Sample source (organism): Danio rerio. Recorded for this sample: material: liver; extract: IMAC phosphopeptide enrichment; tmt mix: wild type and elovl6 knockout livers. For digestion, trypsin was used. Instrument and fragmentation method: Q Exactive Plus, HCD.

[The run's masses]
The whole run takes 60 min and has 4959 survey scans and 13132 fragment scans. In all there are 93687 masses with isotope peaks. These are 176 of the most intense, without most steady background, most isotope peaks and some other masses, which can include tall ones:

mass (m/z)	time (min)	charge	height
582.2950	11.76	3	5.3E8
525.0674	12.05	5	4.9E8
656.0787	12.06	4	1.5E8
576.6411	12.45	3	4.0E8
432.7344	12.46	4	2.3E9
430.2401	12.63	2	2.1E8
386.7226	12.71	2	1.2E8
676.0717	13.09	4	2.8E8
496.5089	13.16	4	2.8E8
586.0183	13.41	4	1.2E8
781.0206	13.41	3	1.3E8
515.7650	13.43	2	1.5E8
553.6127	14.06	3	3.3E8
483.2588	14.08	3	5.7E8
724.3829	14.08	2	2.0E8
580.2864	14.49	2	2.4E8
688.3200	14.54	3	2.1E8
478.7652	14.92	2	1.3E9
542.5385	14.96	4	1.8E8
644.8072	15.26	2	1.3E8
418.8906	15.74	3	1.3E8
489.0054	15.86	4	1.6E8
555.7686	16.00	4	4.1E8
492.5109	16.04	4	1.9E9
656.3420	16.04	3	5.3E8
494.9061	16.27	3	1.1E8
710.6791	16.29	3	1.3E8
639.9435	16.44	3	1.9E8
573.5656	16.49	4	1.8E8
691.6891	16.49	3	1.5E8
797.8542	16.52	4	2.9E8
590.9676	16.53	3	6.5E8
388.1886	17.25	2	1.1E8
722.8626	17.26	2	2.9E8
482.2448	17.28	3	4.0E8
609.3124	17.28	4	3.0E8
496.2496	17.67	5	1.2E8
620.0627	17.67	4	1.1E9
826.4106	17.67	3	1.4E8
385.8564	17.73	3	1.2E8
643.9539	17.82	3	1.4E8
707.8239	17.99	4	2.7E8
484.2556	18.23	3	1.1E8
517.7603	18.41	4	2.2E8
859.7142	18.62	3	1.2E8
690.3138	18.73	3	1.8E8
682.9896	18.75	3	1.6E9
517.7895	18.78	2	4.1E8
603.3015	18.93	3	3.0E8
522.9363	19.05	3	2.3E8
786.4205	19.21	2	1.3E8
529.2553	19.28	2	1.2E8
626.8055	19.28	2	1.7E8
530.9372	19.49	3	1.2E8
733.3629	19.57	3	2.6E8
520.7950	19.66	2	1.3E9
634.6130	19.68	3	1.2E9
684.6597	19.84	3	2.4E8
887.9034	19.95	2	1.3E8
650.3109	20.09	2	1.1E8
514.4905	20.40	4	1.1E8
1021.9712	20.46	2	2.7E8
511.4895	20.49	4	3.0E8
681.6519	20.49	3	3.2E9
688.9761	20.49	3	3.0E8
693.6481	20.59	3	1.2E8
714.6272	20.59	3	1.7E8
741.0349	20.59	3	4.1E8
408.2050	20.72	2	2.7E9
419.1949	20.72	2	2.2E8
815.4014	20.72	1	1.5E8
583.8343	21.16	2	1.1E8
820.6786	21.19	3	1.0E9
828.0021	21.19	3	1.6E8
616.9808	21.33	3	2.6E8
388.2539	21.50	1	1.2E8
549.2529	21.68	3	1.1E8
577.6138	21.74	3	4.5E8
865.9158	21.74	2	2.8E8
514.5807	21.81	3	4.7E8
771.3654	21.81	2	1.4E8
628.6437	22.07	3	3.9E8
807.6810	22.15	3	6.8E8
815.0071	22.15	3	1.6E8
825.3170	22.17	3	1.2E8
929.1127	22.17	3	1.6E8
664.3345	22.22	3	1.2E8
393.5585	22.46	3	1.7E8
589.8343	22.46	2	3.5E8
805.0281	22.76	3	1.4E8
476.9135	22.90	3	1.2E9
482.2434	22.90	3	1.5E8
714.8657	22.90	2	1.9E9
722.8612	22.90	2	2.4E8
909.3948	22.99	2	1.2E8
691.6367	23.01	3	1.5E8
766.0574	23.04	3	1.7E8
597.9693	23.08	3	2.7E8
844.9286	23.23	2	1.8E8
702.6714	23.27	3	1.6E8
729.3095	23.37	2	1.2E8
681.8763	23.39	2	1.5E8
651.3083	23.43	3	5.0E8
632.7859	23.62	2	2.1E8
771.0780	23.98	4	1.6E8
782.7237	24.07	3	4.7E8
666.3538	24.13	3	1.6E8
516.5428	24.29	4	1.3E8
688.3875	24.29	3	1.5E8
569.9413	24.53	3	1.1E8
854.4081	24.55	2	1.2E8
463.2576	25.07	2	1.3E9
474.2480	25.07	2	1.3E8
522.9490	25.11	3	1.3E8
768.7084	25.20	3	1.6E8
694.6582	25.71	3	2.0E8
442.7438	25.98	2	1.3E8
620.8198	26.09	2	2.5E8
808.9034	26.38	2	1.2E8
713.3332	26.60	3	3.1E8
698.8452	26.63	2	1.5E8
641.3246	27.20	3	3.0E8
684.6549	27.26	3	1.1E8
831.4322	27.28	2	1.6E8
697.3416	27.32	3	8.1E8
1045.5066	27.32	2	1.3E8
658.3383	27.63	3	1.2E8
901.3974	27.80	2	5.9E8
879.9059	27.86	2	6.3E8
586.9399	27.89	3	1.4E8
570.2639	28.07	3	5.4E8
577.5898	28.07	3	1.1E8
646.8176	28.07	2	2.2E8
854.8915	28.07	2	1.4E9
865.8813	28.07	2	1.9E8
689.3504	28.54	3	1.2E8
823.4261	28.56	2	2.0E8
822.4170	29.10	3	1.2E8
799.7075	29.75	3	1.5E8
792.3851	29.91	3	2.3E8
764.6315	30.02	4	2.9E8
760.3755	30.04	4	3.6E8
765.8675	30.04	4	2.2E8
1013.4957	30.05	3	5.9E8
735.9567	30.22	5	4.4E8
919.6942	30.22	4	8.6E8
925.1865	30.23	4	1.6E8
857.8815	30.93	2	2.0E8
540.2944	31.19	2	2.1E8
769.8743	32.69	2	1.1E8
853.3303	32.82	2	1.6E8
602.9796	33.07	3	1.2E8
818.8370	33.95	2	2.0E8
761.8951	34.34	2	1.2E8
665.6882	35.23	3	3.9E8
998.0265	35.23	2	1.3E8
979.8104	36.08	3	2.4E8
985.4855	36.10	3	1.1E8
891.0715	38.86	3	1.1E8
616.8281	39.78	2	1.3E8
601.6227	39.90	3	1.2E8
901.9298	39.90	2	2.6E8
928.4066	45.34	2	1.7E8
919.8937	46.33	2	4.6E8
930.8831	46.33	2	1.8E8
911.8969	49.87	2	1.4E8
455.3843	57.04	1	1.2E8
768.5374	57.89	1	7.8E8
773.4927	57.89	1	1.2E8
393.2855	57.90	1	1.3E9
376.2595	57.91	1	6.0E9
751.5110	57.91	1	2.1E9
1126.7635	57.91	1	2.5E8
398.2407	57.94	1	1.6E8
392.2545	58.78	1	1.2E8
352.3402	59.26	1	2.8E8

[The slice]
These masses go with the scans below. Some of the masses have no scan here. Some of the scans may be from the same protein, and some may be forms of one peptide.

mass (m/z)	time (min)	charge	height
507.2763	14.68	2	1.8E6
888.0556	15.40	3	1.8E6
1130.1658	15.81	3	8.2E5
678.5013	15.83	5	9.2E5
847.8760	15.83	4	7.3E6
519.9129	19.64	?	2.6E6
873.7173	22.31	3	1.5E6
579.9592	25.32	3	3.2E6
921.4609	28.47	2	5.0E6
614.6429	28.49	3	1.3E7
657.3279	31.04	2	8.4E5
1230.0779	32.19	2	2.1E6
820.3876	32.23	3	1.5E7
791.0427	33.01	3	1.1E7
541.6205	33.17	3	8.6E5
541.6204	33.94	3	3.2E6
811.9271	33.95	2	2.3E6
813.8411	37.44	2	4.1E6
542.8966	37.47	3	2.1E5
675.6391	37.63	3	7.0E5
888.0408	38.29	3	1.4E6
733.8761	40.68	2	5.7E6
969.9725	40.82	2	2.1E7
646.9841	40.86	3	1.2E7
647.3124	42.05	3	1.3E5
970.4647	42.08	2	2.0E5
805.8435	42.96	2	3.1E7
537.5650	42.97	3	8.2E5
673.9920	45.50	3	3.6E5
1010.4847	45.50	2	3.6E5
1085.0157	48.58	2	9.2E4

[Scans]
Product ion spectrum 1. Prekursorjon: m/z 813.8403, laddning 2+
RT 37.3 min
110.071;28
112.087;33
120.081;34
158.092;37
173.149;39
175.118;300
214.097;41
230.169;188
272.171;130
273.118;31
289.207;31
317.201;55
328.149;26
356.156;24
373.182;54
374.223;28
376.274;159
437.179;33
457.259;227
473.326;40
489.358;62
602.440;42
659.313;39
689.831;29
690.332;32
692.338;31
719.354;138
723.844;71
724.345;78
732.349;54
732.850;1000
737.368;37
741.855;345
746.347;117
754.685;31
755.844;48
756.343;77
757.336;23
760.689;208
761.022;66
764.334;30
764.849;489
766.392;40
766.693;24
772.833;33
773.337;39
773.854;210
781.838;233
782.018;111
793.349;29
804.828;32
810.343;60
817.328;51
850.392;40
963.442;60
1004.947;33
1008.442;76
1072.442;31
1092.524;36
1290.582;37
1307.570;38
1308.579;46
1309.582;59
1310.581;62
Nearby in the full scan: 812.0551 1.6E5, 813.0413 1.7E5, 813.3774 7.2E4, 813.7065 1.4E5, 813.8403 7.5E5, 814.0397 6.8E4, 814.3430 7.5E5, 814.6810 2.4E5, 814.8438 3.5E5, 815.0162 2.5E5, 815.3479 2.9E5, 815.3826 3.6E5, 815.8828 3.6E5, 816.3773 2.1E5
Match: (tmt)-SGT(ph)FDMLEM(ox)DR (confident, 99%)
What each peak is: 112.087 Imm-R-NH3; 120.081 Imm-F; 158.092 y1-NH3; 175.118 y1; 230.169 intact tag; 273.118 y2-NH3; 289.207 a1; 317.201 b1; 373.182 y3-CH4SO; 374.223 b2; 437.179 y3; 457.259 b3-H3PO4; 719.354 b5-H3PO4; 746.347 y6-CH4SO; 764.849 parent-H3PO4 2+; 781.838 parent-CH4SO 2+; 804.828 parent-H2O 2+; 810.343 y6; 817.328 b5; 850.392 b6-H3PO4; 1008.442 y8-CH4SO; 1072.442 y8; 1092.524 b8-H3PO4

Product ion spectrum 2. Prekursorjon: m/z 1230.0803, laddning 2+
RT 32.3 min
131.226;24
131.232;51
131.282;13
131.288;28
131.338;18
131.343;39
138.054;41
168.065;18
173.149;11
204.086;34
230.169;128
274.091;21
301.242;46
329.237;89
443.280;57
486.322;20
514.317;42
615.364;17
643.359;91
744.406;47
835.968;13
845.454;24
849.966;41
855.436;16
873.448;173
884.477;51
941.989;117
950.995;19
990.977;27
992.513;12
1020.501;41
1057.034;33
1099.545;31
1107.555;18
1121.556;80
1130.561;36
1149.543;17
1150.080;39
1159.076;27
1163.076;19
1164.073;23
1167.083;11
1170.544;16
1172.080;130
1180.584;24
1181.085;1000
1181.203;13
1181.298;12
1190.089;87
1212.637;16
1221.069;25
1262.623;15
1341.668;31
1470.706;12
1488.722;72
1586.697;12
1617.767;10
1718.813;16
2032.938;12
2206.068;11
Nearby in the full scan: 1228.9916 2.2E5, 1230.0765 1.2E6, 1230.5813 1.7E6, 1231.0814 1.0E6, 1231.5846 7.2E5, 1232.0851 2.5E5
Match: (tmt)-VNAETEPELEK(tmt)S(ph)DTEET (confident, 98%)
What each peak is: 230.169 intact tag; 301.242 a1; 329.237 b1; 443.280 b2; 486.322 a3; 514.317 b3; 615.364 a4; 643.359 b4; 744.406 b5; 845.454 a6; 849.966 b11 2+; 855.436 b6-H2O; 873.448 b6; 884.477 b12-H3PO4 2+; 941.989 b13-H3PO4 2+; 990.977 b13 2+; 992.513 b14-H3PO4 2+; 1020.501 y7-H3PO4; 1057.034 b15-H3PO4 2+; 1099.545 b8; 1121.556 b16-H3PO4 2+; 1149.543 y8-H3PO4; 1170.544 b16 2+; 1181.085 parent-H3PO4 2+; 1212.637 b9; 1221.069 parent-H2O 2+; 1262.623 y9-H3PO4; 1341.668 b10; 1488.722 y11-H3PO4; 1586.697 y11; 1617.767 y12-H3PO4; 1718.813 y13-H3PO4; 2032.938 y16-H3PO4

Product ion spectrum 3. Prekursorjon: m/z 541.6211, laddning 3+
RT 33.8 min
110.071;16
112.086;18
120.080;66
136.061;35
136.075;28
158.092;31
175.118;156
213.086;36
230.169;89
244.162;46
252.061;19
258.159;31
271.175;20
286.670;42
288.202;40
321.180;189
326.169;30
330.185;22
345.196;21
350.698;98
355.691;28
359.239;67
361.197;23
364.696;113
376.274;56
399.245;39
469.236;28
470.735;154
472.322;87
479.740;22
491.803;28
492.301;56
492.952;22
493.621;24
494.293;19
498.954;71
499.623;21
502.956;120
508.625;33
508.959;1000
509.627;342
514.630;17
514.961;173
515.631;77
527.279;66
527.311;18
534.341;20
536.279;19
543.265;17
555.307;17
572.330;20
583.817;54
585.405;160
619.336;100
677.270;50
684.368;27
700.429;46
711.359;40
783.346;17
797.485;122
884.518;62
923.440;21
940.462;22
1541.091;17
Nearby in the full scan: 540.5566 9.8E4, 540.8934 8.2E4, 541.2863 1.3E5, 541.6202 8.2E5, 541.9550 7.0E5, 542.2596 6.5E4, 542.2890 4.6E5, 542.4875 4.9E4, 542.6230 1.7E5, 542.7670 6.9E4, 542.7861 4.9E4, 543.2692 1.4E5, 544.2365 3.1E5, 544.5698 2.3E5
Match: (tmt)-REGS(ph)SPDLLALR (fairly confident, 90%) or (tmt)-REGSS(ph)PDLLALR (doubtful, 5%)
What each peak is, assuming the first: 112.086 Imm-R-NH3; 158.092 y1-NH3; 175.118 y1; 213.086 int PD; 230.169 intact tag; 258.159 b2 2+; 271.175 y2-NH3; 286.670 b3 2+; 288.202 y2; 321.180 b4-H3PO4 2+; 326.169 int PDL; 359.239 y3; 364.696 b5-H3PO4 2+; 399.245 y7 2+; 470.735 b7-H3PO4 2+; 472.322 y4; 508.959 parent-H3PO4 3+; 527.279 b8-H3PO4 2+; 555.307 b3-NH3; 572.330 b3; 583.817 b9-H3PO4 2+; 585.405 y5; 619.336 b10-H3PO4 2+; 700.429 y6; 797.485 y7; 884.518 y8; 940.462 b7-H3PO4

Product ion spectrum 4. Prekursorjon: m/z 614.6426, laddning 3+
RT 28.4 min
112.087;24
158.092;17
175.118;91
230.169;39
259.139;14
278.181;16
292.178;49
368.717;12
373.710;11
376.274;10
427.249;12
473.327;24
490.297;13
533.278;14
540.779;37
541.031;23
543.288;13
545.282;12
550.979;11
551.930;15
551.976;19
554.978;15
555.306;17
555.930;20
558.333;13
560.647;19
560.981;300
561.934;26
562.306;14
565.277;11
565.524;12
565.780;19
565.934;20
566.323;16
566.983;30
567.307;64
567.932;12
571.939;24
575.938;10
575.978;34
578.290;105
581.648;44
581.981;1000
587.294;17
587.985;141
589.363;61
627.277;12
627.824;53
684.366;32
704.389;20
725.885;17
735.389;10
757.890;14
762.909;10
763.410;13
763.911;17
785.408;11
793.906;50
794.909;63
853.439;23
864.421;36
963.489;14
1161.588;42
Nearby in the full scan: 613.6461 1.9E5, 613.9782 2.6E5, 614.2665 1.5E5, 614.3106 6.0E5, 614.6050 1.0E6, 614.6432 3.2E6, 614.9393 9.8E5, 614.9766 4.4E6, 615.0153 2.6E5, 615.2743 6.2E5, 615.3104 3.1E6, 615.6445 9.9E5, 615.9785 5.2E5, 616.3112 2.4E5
Match: (tmt)-AGS(ph)RPTVC(cam)DVITTR (confident, 99%)
What each peak is: 112.087 Imm-R-NH3; 158.092 y1-NH3; 175.118 y1; 230.169 intact tag; 259.139 y2-NH3; 292.178 b4-H3PO4 2+; 427.249 b3-H3PO4; 490.297 y4; 578.290 b9-H3PO4 2+; 581.981 parent-H3PO4 3+; 589.363 y5; 627.277 b9 2+; 627.824 b10-H3PO4 2+; 684.366 b11-H3PO4 2+; 704.389 y6; 785.408 b13-H3PO4 2+; 864.421 y7; 963.489 y8; 1161.588 y10

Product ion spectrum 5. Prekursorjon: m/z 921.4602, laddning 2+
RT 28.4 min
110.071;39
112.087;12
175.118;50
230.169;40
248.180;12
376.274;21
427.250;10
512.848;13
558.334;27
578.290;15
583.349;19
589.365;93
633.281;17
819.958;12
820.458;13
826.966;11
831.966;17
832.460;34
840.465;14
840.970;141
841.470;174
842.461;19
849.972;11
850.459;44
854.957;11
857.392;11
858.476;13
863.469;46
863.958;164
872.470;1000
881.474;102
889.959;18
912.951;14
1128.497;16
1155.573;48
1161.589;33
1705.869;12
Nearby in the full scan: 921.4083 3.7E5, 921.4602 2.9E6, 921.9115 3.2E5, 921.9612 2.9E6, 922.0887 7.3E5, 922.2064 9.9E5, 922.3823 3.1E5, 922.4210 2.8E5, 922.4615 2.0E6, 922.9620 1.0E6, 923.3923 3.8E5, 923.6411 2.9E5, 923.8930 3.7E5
The same neutral mass as scan 4, in a different charge state and at about the same time. The peaks in common include that scan's y1, y5 and y10.
Match: (tmt)-AGS(ph)RPTVC(cam)DVITTR (fairly confident, 90%)
What each peak is: 112.087 Imm-R-NH3; 175.118 y1; 230.169 intact tag; 427.250 b3-H3PO4; 578.290 b9-H3PO4 2+; 583.349 b4-H3PO4; 589.365 y5; 872.470 parent-H3PO4 2+; 912.951 parent-NH3 2+; 1155.573 b9-H3PO4; 1161.589 y10

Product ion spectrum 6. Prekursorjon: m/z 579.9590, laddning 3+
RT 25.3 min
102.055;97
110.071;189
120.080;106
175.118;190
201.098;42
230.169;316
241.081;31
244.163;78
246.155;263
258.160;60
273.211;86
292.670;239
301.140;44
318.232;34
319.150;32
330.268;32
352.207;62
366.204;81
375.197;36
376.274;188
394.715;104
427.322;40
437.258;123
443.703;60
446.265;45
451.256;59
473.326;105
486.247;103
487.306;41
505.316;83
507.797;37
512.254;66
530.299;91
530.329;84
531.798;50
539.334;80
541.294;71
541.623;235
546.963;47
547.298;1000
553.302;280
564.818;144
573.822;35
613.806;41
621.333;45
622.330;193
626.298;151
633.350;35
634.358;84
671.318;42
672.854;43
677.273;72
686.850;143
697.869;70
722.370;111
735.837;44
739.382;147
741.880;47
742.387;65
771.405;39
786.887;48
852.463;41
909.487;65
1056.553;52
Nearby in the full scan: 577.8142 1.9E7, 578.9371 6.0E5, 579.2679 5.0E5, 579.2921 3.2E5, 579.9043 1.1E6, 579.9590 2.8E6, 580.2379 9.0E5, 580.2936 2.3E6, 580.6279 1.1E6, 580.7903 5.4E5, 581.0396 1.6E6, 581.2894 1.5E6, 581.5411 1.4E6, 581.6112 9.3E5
Match: (tmt)-RES(ph)FGIINHEAR (confident, 99%)
What each peak is: 102.055 Imm-E; 110.071 Imm-H; 120.080 Imm-F; 175.118 y1; 230.169 intact tag; 246.155 y2; 258.160 b2 2+; 292.670 b3-H3PO4 2+; 366.204 b4-H3PO4 2+; 375.197 y3; 394.715 b5-H3PO4 2+; 443.703 b5 2+; 451.256 b6-H3PO4 2+; 507.797 b7-H3PO4 2+; 512.254 y4; 547.298 parent-H3PO4 3+; 564.818 b8-H3PO4 2+; 613.806 b8 2+; 626.298 y5; 633.350 b9-H3PO4 2+; 697.869 b10-H3PO4 2+; 739.382 y6; 852.463 y7; 909.487 y8; 1056.553 y9

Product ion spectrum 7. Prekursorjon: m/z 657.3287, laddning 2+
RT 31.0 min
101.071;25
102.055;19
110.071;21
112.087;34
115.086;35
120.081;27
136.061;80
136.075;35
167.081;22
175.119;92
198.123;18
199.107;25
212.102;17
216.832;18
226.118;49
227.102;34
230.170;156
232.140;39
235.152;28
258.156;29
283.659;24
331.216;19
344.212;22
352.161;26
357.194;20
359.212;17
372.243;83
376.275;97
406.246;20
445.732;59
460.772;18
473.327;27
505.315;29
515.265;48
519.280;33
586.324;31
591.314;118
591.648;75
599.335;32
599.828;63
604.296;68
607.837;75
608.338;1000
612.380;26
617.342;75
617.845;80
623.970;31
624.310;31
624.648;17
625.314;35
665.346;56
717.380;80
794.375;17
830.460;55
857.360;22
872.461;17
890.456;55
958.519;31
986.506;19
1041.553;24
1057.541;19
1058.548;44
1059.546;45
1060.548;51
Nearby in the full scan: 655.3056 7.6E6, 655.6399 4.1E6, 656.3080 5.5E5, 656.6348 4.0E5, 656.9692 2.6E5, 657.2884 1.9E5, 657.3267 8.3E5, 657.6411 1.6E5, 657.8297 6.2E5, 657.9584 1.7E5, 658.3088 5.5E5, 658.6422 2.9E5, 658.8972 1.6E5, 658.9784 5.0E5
Match: (tmt)-NMELIQT(ph)R (fairly confident, 85%) or something else (doubtful, 15%)
What each peak is: 101.071 Imm-Q; 102.055 Imm-E; 112.087 Imm-R-NH3; 175.119 y1; 230.170 intact tag; 258.156 y2-H3PO4; 344.212 b1; 604.296 b3; 608.338 parent-H3PO4 2+; 612.380 y5-H3PO4; 717.380 b4; 830.460 b5; 872.461 y7-H3PO4; 958.519 b6; 1041.553 b7-H3PO4

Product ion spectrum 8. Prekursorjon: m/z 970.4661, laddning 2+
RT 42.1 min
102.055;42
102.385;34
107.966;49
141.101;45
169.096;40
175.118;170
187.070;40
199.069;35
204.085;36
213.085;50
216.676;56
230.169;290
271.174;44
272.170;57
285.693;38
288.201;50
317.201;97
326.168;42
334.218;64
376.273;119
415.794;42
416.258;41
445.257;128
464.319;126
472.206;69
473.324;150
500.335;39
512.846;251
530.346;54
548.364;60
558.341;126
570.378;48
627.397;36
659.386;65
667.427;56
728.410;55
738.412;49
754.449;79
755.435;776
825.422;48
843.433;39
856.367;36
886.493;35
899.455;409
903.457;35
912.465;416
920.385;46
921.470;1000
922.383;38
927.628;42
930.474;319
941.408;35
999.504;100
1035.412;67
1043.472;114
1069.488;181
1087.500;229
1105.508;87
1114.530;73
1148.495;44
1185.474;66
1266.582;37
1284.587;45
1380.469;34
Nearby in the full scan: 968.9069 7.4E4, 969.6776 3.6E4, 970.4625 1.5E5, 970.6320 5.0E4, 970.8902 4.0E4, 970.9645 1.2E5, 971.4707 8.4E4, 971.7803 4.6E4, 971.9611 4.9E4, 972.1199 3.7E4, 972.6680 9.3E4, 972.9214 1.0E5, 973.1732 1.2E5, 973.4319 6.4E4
Match: (tmt)-SQLTS(ph)DEDPLQ(deam)QLR (fairly confident, 85%) or something else (doubtful, 15%)
What each peak is: 102.055 Imm-E; 175.118 y1; 213.085 int DP; 230.169 intact tag; 271.174 y2-NH3; 288.201 y2; 317.201 b1; 326.168 int DPL; 416.258 y3; 445.257 b2; 530.346 a3; 558.341 b3; 659.386 b4; 728.410 b5-H3PO4; 738.412 y6-NH3; 755.435 y6; 843.433 b6-H3PO4; 921.470 parent-H3PO4 2+; 941.408 b6; 999.504 y8; 1087.500 b8-H3PO4; 1114.530 y9; 1185.474 b8; 1284.587 y11-H3PO4

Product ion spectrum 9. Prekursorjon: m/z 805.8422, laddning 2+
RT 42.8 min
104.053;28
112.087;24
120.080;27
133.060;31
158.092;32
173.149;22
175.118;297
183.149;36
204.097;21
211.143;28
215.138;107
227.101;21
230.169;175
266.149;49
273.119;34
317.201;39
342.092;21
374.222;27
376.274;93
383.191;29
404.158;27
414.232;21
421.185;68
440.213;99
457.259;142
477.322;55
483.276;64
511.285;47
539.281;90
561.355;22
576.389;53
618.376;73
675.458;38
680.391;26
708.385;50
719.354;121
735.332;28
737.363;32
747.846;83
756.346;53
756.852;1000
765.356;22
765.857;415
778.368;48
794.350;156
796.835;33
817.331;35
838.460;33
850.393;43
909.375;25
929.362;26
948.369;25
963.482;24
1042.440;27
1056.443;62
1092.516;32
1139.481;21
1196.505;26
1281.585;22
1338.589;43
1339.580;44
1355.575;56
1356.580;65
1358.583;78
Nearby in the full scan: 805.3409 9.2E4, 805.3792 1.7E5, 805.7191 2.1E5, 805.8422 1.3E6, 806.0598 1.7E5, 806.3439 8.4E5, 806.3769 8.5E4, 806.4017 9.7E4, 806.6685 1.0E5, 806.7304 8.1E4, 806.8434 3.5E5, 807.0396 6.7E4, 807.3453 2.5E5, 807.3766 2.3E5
Against scan 1, the neutral mass is about 16.00 Da lighter. The peaks in common include that scan's b1, b2, b5 and y1. Shifted by that mass: scan 1's y3 to 421.185, y6 to 794.350, y8 to 1056.443.
Match: (tmt)-SGT(ph)FDMLEMDR (confident, 99%)
What each peak is: 104.053 Imm-M; 112.087 Imm-R-NH3; 120.080 Imm-F; 158.092 y1-NH3; 175.118 y1; 230.169 intact tag; 273.119 y2-NH3; 317.201 b1; 374.222 b2; 404.158 y3-NH3; 421.185 y3; 457.259 b3-H3PO4; 719.354 b5-H3PO4; 756.852 parent-H3PO4 2+; 794.350 y6; 796.835 parent-H2O 2+; 817.331 b5; 850.393 b6-H3PO4; 909.375 y7; 948.369 b6; 963.482 b7-H3PO4; 1056.443 y8; 1092.516 b8-H3PO4; 1139.481 y9-H3PO4; 1196.505 y10-H3PO4; 1338.589 b10-H3PO4

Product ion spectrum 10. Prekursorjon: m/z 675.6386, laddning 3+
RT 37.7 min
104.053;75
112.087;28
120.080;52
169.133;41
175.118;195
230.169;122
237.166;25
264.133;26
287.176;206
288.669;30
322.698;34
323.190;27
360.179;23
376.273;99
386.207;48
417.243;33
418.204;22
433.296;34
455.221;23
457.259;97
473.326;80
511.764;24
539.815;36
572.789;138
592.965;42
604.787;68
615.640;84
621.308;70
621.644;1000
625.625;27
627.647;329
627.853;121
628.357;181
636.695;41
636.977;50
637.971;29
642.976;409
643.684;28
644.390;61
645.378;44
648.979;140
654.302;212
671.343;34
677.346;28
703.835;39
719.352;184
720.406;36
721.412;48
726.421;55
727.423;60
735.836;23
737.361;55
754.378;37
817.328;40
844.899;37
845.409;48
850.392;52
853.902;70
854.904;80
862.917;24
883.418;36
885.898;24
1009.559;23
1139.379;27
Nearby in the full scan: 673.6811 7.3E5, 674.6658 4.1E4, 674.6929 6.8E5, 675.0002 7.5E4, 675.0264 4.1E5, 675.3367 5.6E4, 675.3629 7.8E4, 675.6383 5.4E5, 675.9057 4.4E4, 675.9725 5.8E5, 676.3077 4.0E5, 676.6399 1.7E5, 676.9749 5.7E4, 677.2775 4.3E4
Match: (tmt)-S(ph)GTFDMLEM(ox)DRLER (leaning, 65%) or (tmt)-SGT(ph)FDMLEM(ox)DRLER (doubtful, 30%)
What each peak is, assuming the first: 104.053 Imm-M; 112.087 Imm-R-NH3; 120.080 Imm-F; 175.118 y1; 230.169 intact tag; 287.176 y4 2+; 386.207 y6-CH4SO 2+; 417.243 y3; 418.204 y6 2+; 457.259 b3-H3PO4; 572.789 y9-CH4SO 2+; 604.787 y9 2+; 642.976 parent-H3PO4 3+; 654.302 parent-CH4SO 3+; 671.343 y5-NH3; 703.835 y11-CH4SO 2+; 719.352 b5-H3PO4; 735.836 y11 2+; 817.328 b5; 850.392 b6-H3PO4

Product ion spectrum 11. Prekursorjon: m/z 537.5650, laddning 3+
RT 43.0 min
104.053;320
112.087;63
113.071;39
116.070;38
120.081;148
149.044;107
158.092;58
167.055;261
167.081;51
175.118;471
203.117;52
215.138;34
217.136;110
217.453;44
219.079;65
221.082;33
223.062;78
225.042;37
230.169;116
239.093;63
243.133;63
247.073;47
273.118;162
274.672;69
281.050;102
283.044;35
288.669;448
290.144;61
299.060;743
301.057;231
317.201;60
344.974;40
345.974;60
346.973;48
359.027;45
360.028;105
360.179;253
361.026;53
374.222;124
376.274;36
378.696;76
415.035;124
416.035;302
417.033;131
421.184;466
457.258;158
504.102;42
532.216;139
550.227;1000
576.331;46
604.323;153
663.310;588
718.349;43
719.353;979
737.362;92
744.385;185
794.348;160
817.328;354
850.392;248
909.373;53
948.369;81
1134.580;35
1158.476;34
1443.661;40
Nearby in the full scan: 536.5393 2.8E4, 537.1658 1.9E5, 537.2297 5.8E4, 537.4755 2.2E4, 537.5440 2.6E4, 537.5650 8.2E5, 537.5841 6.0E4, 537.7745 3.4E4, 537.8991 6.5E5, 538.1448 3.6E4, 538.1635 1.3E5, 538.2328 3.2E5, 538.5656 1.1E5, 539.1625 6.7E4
The same neutral mass as scan 9, at another charge and at about the same time. Shared peaks include that scan's b1, b2, b5, b6, y1, y3, y6 and y7.
Match: (tmt)-SGT(ph)FDMLEMDR (confident, 99%)
What each peak is: 104.053 Imm-M; 112.087 Imm-R-NH3; 120.081 Imm-F; 158.092 y1-NH3; 175.118 y1; 215.138 int LE-CO; 219.079 int DM-CO; 230.169 intact tag; 243.133 int LE; 247.073 int DM; 273.118 y2-NH3; 290.144 y2; 317.201 b1; 374.222 b2; 421.184 y3; 457.258 b3-H3PO4; 532.216 y4-H2O; 550.227 y4; 604.323 b4-H3PO4; 663.310 y5; 719.353 b5-H3PO4; 794.348 y6; 817.328 b5; 850.392 b6-H3PO4; 909.373 y7; 948.369 b6

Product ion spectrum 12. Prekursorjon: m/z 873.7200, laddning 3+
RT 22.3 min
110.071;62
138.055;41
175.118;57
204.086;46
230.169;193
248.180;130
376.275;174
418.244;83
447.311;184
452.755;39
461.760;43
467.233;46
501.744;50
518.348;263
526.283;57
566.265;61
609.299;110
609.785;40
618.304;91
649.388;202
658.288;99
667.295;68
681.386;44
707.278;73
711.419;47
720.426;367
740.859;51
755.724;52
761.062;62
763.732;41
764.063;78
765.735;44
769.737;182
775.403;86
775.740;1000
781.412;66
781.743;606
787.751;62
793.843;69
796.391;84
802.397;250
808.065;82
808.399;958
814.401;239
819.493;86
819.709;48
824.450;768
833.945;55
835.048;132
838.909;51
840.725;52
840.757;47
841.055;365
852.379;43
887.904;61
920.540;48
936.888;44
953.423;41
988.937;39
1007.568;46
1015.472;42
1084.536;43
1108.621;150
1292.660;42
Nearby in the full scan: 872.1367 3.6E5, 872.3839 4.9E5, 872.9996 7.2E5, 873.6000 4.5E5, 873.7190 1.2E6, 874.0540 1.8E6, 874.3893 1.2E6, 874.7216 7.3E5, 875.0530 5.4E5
Match: (tmt)-S(ph)RRSHS(ph)ES(ph)DTSTVAMAAK(tmt) (leaning, 65%) or (tmt)-S(ph)RRSHS(ph)ESDT(ph)STVAMAAK(tmt) (doubtful, 10%) or (tmt)-SRRS(ph)HS(ph)ES(ph)DTSTVAMAAK(tmt) (doubtful, 10%) or something else (doubtful, 15%)
What each peak is, assuming the first: 110.071 Imm-H; 230.169 intact tag; 376.275 y1; 418.244 b5-H3PO4 2+; 447.311 y2; 467.233 b5 2+; 501.744 b6-H3PO4 2+; 518.348 y3; 566.265 b7-H3PO4 2+; 649.388 y4; 707.278 b9-H3PO4 2+; 720.426 y5; 819.493 y6; 841.055 parent-H3PO4 3+; 920.540 y7; 936.888 b14-H3PO4 2+; 1007.568 y8; 1108.621 y9; 1292.660 y11-H3PO4

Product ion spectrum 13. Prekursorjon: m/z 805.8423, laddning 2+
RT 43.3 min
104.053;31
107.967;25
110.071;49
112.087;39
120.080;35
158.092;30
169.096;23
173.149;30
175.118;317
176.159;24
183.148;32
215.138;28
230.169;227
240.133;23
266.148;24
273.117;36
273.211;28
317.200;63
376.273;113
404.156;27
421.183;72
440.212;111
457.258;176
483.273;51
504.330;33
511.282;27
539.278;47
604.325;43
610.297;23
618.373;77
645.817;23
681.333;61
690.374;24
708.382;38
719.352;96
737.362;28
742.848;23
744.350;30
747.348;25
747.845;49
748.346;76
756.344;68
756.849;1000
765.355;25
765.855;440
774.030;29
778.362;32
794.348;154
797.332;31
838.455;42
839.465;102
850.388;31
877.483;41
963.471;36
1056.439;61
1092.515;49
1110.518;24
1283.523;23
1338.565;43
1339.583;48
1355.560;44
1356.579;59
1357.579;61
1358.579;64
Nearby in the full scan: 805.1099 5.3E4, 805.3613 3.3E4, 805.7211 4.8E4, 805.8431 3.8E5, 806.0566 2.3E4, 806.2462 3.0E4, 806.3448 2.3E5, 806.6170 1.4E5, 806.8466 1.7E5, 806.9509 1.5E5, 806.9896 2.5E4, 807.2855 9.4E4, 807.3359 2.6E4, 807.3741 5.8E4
Same precursor as scan 9. Recurring here: scan 9's b1, y1, y3, y6 and y8.
Match: (tmt)-SGT(ph)FDMLEMDR (fairly confident, 95%)
What each peak is: 104.053 Imm-M; 112.087 Imm-R-NH3; 120.080 Imm-F; 158.092 y1-NH3; 175.118 y1; 230.169 intact tag; 273.117 y2-NH3; 317.200 b1; 404.156 y3-NH3; 421.183 y3; 457.258 b3-H3PO4; 604.325 b4-H3PO4; 719.352 b5-H3PO4; 756.849 parent-H3PO4 2+; 794.348 y6; 850.388 b6-H3PO4; 963.471 b7-H3PO4; 1056.439 y8; 1092.515 b8-H3PO4

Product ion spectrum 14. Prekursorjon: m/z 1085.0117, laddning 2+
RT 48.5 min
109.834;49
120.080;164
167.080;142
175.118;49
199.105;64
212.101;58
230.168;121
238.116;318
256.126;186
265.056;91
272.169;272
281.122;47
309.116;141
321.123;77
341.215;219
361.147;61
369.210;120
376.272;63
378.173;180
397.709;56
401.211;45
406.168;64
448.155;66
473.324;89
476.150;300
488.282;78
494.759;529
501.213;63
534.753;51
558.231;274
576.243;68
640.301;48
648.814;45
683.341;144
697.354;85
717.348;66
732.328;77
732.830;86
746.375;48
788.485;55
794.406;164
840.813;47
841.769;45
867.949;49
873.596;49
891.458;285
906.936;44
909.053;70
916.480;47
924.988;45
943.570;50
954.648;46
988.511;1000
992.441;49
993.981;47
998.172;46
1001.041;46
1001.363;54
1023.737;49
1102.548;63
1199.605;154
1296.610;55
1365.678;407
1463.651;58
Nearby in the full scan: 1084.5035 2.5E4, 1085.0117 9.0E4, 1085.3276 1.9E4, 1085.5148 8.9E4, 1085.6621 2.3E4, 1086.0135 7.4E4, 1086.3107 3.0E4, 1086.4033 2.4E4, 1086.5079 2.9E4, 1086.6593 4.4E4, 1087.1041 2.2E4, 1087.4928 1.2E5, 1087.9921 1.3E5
Match: none found

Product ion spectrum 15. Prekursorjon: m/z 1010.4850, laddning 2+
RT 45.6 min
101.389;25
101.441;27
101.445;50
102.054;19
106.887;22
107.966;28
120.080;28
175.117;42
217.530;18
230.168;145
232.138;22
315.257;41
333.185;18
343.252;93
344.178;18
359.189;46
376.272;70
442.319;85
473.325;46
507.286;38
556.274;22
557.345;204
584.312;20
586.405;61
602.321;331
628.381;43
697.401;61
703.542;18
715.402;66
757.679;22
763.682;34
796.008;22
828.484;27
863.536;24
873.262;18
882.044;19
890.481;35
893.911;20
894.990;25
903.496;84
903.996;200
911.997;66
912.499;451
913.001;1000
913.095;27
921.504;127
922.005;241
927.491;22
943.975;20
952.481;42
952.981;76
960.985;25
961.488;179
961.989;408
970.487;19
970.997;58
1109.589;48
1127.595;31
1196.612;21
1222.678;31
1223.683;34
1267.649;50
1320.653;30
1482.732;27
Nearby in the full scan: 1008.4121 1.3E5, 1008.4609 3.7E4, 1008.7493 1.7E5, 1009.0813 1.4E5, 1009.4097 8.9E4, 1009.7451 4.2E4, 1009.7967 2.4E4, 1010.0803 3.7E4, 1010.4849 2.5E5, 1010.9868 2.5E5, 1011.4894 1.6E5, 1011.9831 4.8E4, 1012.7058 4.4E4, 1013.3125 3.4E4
Match: (tmt)-LVDAS(ph)TES(ph)IIPATTGR (fairly confident, 95%)
What each peak is: 102.054 Imm-E; 175.117 y1; 230.168 intact tag; 232.138 y2; 315.257 a1; 333.185 y3; 343.252 b1; 442.319 b2; 557.345 b3; 584.312 y6-H2O; 602.321 y6; 628.381 b4; 697.401 b5-H3PO4; 715.402 y7; 828.484 y8; 927.491 b7-H3PO4; 961.488 parent-H3PO4 2+; 961.989 parent-H3PO4 2+ isotope; 1127.595 y11-H3PO4; 1320.653 b10-H3PO4

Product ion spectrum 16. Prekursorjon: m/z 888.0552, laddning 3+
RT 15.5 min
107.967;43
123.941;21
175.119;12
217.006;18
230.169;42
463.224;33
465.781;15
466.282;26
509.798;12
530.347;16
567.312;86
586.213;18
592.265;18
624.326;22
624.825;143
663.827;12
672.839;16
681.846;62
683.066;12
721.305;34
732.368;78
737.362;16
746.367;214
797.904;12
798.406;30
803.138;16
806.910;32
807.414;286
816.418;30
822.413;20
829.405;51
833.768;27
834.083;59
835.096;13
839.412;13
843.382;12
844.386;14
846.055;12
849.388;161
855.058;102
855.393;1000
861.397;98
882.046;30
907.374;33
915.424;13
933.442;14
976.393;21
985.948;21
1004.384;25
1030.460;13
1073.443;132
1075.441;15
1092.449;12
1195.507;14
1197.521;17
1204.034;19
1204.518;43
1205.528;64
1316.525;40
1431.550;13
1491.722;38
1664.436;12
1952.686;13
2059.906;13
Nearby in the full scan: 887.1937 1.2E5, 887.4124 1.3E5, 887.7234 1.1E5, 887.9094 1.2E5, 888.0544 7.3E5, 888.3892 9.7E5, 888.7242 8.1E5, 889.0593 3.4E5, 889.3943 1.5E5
Match: (tmt)-GK(tmt)TGESDDNEPS(ph)GEEESSGGR (confident, 99%)
What each peak is: 175.119 y1; 230.169 intact tag; 463.224 y5; 466.282 b5 2+; 509.798 b6 2+; 567.312 b7 2+; 586.213 y11 2+; 592.265 y6; 624.825 b8 2+; 672.839 b9-H2O 2+; 681.846 b9 2+; 721.305 y7; 737.362 b10-H2O 2+; 746.367 b10 2+; 829.405 b12-H3PO4 2+; 855.393 parent-H3PO4 3+; 882.046 parent-H2O 3+; 907.374 y9; 976.393 y10-H3PO4; 1073.443 y11-H3PO4; 1316.525 y13-H3PO4; 1431.550 y14-H3PO4; 1491.722 b10

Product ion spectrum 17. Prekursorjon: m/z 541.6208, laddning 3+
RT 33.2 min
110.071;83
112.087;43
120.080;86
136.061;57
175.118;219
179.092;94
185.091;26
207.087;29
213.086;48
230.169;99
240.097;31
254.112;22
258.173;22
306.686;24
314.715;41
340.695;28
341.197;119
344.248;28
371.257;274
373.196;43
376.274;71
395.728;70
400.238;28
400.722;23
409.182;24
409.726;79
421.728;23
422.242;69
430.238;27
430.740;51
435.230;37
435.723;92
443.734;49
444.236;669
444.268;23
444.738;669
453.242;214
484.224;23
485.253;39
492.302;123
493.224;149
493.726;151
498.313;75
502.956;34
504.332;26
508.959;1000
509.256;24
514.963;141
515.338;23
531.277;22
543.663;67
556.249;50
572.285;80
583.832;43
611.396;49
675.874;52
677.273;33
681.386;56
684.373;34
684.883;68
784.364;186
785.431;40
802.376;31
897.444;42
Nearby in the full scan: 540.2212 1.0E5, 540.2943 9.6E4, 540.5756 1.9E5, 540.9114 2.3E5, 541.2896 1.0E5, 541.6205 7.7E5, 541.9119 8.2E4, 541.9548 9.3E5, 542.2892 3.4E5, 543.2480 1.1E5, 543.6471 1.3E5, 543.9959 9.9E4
Match: (tmt)-EGSS(ph)PDLLALRR (tentative, 60%) or (tmt)-EGS(ph)SPDLLALRR (doubtful, 35%)
What each peak is, assuming the first: 112.087 Imm-R-NH3; 175.118 y1; 230.169 intact tag; 258.173 y4 2+; 314.715 y5 2+; 371.257 y6 2+; 485.253 b3-H2O; 498.313 y4-NH3; 508.959 parent-H3PO4 3+; 515.338 y4; 572.285 b4-H3PO4; 583.832 y11-H3PO4 2+; 611.396 y5-NH3; 675.874 b11-H3PO4 2+; 784.364 b6-H3PO4; 897.444 b7-H3PO4

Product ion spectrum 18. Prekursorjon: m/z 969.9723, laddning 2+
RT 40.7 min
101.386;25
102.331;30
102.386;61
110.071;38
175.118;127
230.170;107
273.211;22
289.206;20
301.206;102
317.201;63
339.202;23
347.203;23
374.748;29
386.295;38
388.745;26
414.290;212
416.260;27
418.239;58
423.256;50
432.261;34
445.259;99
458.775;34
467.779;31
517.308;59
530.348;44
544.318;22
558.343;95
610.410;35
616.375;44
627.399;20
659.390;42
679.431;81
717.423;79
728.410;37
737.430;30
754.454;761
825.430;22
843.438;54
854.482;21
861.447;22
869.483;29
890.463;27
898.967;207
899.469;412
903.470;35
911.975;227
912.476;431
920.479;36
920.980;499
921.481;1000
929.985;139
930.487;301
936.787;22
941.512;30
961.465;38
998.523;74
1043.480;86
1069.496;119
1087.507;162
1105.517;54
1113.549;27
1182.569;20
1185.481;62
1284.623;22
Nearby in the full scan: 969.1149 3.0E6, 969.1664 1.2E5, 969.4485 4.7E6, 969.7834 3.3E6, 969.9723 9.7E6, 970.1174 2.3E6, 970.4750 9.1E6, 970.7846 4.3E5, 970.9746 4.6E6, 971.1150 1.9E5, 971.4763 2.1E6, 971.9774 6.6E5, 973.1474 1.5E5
Against scan 8, this peptide measures about 0.99 Da lighter. Recurring here: that scan's b1, b2, b3, b4, b8, y1 and y3. Moved by the same mass: scan 8's y6 to 754.454, y8 to 998.523, y9 to 1113.549.
Match: (tmt)-SQLTS(ph)DEDPLQQLR (confident, 98%)
What each peak is: 175.118 y1; 230.170 intact tag; 289.206 a1; 317.201 b1; 339.202 int PLQ; 416.260 y3; 445.259 b2; 530.348 a3; 544.318 y4; 558.343 b3; 659.390 b4; 728.410 b5-H3PO4; 737.430 y6-NH3; 754.454 y6; 843.438 b6-H3PO4; 869.483 y7; 920.980 parent-H3PO4 2+; 921.481 parent-H3PO4 2+ isotope; 998.523 y8; 1087.507 b8-H3PO4; 1113.549 y9; 1182.569 y10-H3PO4; 1185.481 b8

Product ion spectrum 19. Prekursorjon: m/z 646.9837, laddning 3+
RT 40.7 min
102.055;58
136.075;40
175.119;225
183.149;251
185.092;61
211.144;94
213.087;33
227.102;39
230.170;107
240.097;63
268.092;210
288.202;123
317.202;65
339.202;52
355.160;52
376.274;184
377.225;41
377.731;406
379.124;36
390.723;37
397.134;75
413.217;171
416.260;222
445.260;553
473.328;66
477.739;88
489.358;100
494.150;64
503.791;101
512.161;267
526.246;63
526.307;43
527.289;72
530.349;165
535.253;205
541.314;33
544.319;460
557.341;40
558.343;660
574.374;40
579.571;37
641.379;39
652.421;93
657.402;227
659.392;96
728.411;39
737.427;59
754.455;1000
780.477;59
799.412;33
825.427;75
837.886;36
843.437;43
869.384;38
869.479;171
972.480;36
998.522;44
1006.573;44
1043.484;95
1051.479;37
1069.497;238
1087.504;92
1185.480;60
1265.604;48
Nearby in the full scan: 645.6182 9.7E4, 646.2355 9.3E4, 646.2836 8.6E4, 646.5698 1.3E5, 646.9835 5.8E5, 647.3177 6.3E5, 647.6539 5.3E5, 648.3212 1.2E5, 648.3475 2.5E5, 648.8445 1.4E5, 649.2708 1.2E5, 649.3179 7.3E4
Same neutral mass as scan 18, at another charge and at about the same time. Shared peaks include scan 18's b4, b8, y1, y3, y4, y6, y7 and y8.
Match: (tmt)-SQLTS(ph)DEDPLQQLR (confident, 98%)
What each peak is: 102.055 Imm-E; 175.119 y1; 183.149 int PL-CO; 185.092 int DP-CO; 211.144 int PL; 213.087 int DP; 230.170 intact tag; 288.202 y2; 317.202 b1; 339.202 int PLQ; 377.731 y6 2+; 416.260 y3; 445.260 b2; 526.307 y4-H2O; 527.289 y4-NH3; 530.349 a3; 541.314 b3-NH3; 544.319 y4; 558.343 b3; 641.379 b4-H2O; 657.402 y5; 659.392 b4; 728.411 b5-H3PO4; 737.427 y6-NH3; 754.455 y6; 843.437 b6-H3PO4; 869.479 y7; 972.480 b7-H3PO4; 998.522 y8; 1087.504 b8-H3PO4; 1185.480 b8

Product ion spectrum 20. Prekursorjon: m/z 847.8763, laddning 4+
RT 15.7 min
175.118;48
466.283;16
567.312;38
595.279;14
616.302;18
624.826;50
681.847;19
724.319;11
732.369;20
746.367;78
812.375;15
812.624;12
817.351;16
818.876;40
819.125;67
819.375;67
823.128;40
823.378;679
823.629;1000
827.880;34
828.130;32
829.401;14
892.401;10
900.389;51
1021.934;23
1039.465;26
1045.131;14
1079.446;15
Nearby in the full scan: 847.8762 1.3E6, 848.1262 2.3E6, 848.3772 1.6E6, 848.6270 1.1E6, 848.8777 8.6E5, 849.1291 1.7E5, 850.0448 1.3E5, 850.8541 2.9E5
Compared with scan 16, the neutral mass is about 726.33 Da heavier. Shared peaks include that scan's b5 2+, b7 2+, b8 2+, b9 2+, b10 2+ and y1.
Match: (tmt)-GK(tmt)TGESDDNEPS(ph)GEEESSGGREPQTDR (fairly confident, 90%)
What each peak is: 175.118 y1; 466.283 b5 2+; 567.312 b7 2+; 595.279 y11 2+; 616.302 y5; 624.826 b8 2+; 681.847 b9 2+; 724.319 y13 2+; 746.367 b10 2+; 817.351 y15 2+; 823.378 parent-H3PO4 4+; 823.629 parent-H3PO4 4+ isotope; 829.401 b12-H3PO4 2+; 900.389 y17-H3PO4 2+; 1021.934 y19-H3PO4 2+; 1079.446 y20-H3PO4 2+

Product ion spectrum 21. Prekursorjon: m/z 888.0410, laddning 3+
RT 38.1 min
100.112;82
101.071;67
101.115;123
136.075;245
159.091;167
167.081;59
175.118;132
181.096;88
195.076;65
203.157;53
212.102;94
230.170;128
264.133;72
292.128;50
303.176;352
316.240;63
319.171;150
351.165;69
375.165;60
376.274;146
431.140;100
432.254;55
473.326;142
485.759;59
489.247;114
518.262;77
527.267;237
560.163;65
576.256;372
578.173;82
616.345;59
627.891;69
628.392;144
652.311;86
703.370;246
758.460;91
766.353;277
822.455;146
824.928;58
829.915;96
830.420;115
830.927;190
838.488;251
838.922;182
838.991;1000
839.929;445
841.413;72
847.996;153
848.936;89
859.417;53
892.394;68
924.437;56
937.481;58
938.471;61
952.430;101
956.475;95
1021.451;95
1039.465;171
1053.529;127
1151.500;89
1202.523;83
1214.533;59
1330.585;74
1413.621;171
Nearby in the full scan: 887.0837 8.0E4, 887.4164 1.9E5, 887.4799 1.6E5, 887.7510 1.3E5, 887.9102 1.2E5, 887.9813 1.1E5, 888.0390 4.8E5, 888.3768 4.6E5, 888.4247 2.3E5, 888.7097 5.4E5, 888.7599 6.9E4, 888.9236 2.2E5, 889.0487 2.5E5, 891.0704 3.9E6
Match: (tmt)-GSDYNWSYQT(ph)PPSS(ph)PSSIGSR (leaning, 75%) or (tmt)-GSDYNWSYQT(ph)PPS(ph)SPSSIGSR (doubtful, 20%)
What each peak is, assuming the first: 101.071 Imm-Q; 136.075 Imm-Y; 159.091 Imm-W; 175.118 y1; 230.170 intact tag; 319.171 y3; 432.254 y4; 489.247 b3; 527.267 y11-H3PO4 2+; 576.256 y11 2+; 652.311 b4; 703.370 y7; 766.353 b5; 859.417 y9-H3PO4; 924.437 a6; 952.430 b6; 956.475 y10-H3PO4; 1021.451 b7-H2O; 1039.465 b7; 1053.529 y11-H3PO4; 1151.500 y11; 1202.523 b8; 1330.585 b9; 1413.621 b10-H3PO4

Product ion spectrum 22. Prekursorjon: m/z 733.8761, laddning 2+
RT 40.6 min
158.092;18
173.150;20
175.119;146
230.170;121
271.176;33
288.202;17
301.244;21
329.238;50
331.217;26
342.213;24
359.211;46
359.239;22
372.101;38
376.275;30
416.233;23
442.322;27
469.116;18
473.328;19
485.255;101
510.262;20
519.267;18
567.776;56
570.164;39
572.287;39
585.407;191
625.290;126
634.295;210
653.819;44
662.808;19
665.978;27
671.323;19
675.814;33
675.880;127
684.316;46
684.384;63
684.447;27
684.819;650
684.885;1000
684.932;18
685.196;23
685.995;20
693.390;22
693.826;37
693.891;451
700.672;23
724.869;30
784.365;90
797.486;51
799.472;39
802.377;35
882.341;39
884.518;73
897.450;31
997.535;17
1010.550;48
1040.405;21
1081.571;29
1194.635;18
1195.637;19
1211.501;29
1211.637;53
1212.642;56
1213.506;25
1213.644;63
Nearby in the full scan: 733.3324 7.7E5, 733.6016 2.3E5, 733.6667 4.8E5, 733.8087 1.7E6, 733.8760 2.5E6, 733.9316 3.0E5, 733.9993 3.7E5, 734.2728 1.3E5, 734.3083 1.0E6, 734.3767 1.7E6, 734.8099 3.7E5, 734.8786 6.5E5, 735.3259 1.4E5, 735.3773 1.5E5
Relative to scan 3, this peptide measures about 156.10 Da lighter. The peaks in common include scan 3's y1, y2, y3, y5, y7 and y8. Moved by the same mass: scan 3's b3 to 416.233 (b2 here).
Match: (tmt)-EGS(ph)SPDLLALR (confident, 98%)
What each peak is: 158.092 y1-NH3; 175.119 y1; 230.170 intact tag; 271.176 y2-NH3; 288.202 y2; 331.217 a1; 342.213 y3-NH3; 359.211 b1; 359.239 y3; 416.233 b2; 485.255 b3-H3PO4; 572.287 b4-H3PO4; 585.407 y5; 684.885 parent-H3PO4 2+; 724.869 parent-H2O 2+; 784.365 b6-H3PO4; 797.486 y7; 882.341 b6; 884.518 y8; 897.450 b7-H3PO4; 1081.571 b9-H3PO4

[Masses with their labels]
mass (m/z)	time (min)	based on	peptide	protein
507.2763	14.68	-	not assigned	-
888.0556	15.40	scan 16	(tmt)-GK(tmt)TGESDDNEPS(ph)GEEESSGGR	Protein phosphatase 1 regulatory subunit (A0A8M1RMT9)
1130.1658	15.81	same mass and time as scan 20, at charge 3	(tmt)-GK(tmt)TGESDDNEPS(ph)GEEESSGGREPQTDR	Protein phosphatase 1 regulatory subunit (A0A8M1RMT9)
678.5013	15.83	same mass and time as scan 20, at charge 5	(tmt)-GK(tmt)TGESDDNEPS(ph)GEEESSGGREPQTDR	Protein phosphatase 1 regulatory subunit (A0A8M1RMT9)
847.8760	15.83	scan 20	(tmt)-GK(tmt)TGESDDNEPS(ph)GEEESSGGREPQTDR	Protein phosphatase 1 regulatory subunit (A0A8M1RMT9)
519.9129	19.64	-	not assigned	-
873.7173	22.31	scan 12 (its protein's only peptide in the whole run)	(tmt)-S(ph)RRSHS(ph)ES(ph)DTSTVAMAAK(tmt) (site uncertain)	ark2n (rests on one peptide)
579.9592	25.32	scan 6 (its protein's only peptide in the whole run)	(tmt)-RES(ph)FGIINHEAR	slc46a2 (rests on one peptide)
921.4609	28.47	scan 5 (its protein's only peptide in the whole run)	(tmt)-AGS(ph)RPTVC(cam)DVITTR	sh2b1 (rests on one peptide)
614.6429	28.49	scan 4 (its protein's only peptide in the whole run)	(tmt)-AGS(ph)RPTVC(cam)DVITTR	sh2b1 (rests on one peptide)
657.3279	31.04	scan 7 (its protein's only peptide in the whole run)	(tmt)-NMELIQT(ph)R	herc1 (rests on one peptide)
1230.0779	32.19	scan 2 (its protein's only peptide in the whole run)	(tmt)-VNAETEPELEK(tmt)S(ph)DTEET	scaf8 (rests on one peptide)
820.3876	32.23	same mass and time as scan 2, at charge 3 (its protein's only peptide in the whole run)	(tmt)-VNAETEPELEK(tmt)S(ph)DTEET	scaf8 (rests on one peptide)
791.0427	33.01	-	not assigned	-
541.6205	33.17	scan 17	(tmt)-EGSS(ph)PDLLALRR (site uncertain)	macf1a
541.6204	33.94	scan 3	(tmt)-REGS(ph)SPDLLALR (site uncertain)	macf1a
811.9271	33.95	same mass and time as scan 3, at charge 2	(tmt)-REGS(ph)SPDLLALR (site uncertain)	macf1a
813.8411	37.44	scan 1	(tmt)-SGT(ph)FDMLEM(ox)DR	pank4
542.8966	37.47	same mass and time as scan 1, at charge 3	(tmt)-SGT(ph)FDMLEM(ox)DR	pank4
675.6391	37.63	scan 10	(tmt)-S(ph)GTFDMLEM(ox)DRLER (site uncertain)	pank4
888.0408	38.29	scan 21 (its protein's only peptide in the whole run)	(tmt)-GSDYNWSYQT(ph)PPSS(ph)PSSIGSR (site uncertain)	mtss1la (rests on one peptide)
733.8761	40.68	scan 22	(tmt)-EGS(ph)SPDLLALR	macf1a
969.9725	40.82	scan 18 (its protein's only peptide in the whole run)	(tmt)-SQLTS(ph)DEDPLQQLR	si:ch211-288g17.4 (rests on one peptide)
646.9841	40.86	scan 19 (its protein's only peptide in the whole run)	(tmt)-SQLTS(ph)DEDPLQQLR	si:ch211-288g17.4 (rests on one peptide)
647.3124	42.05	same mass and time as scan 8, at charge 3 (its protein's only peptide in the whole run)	(tmt)-SQLTS(ph)DEDPLQ(deam)QLR	si:ch211-288g17.4 (rests on one peptide)
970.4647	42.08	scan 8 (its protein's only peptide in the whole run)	(tmt)-SQLTS(ph)DEDPLQ(deam)QLR	si:ch211-288g17.4 (rests on one peptide)
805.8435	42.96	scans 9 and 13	(tmt)-SGT(ph)FDMLEMDR	pank4
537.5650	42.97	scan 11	(tmt)-SGT(ph)FDMLEMDR	pank4
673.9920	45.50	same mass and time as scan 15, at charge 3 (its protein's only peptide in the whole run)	(tmt)-LVDAS(ph)TES(ph)IIPATTGR	hgsnat (rests on one peptide)
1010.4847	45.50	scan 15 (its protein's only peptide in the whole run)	(tmt)-LVDAS(ph)TES(ph)IIPATTGR	hgsnat (rests on one peptide)
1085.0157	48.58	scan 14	not assigned	-

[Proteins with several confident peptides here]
- Scans 1, 9, 10, 11 and 13: 2 peptides of 4'-phosphopantetheine phosphatase (pank4, A0A8M2B2I2). These scans cover residues 404-417 of its 778 residues.
- Scans 3, 17 and 22: 3 peptides of Microtubule-actin cross-linking factor 1 isoform X1 (macf1a, A0AB32T8N6). These scans cover residues 5899-5911 of its 8252 residues.
- Scans 16 and 20: 2 peptides of Protein phosphatase 1 regulatory subunit (zmp:0000001167, A0A8M1RMT9). These scans cover residues 740-766 of its 889 residues.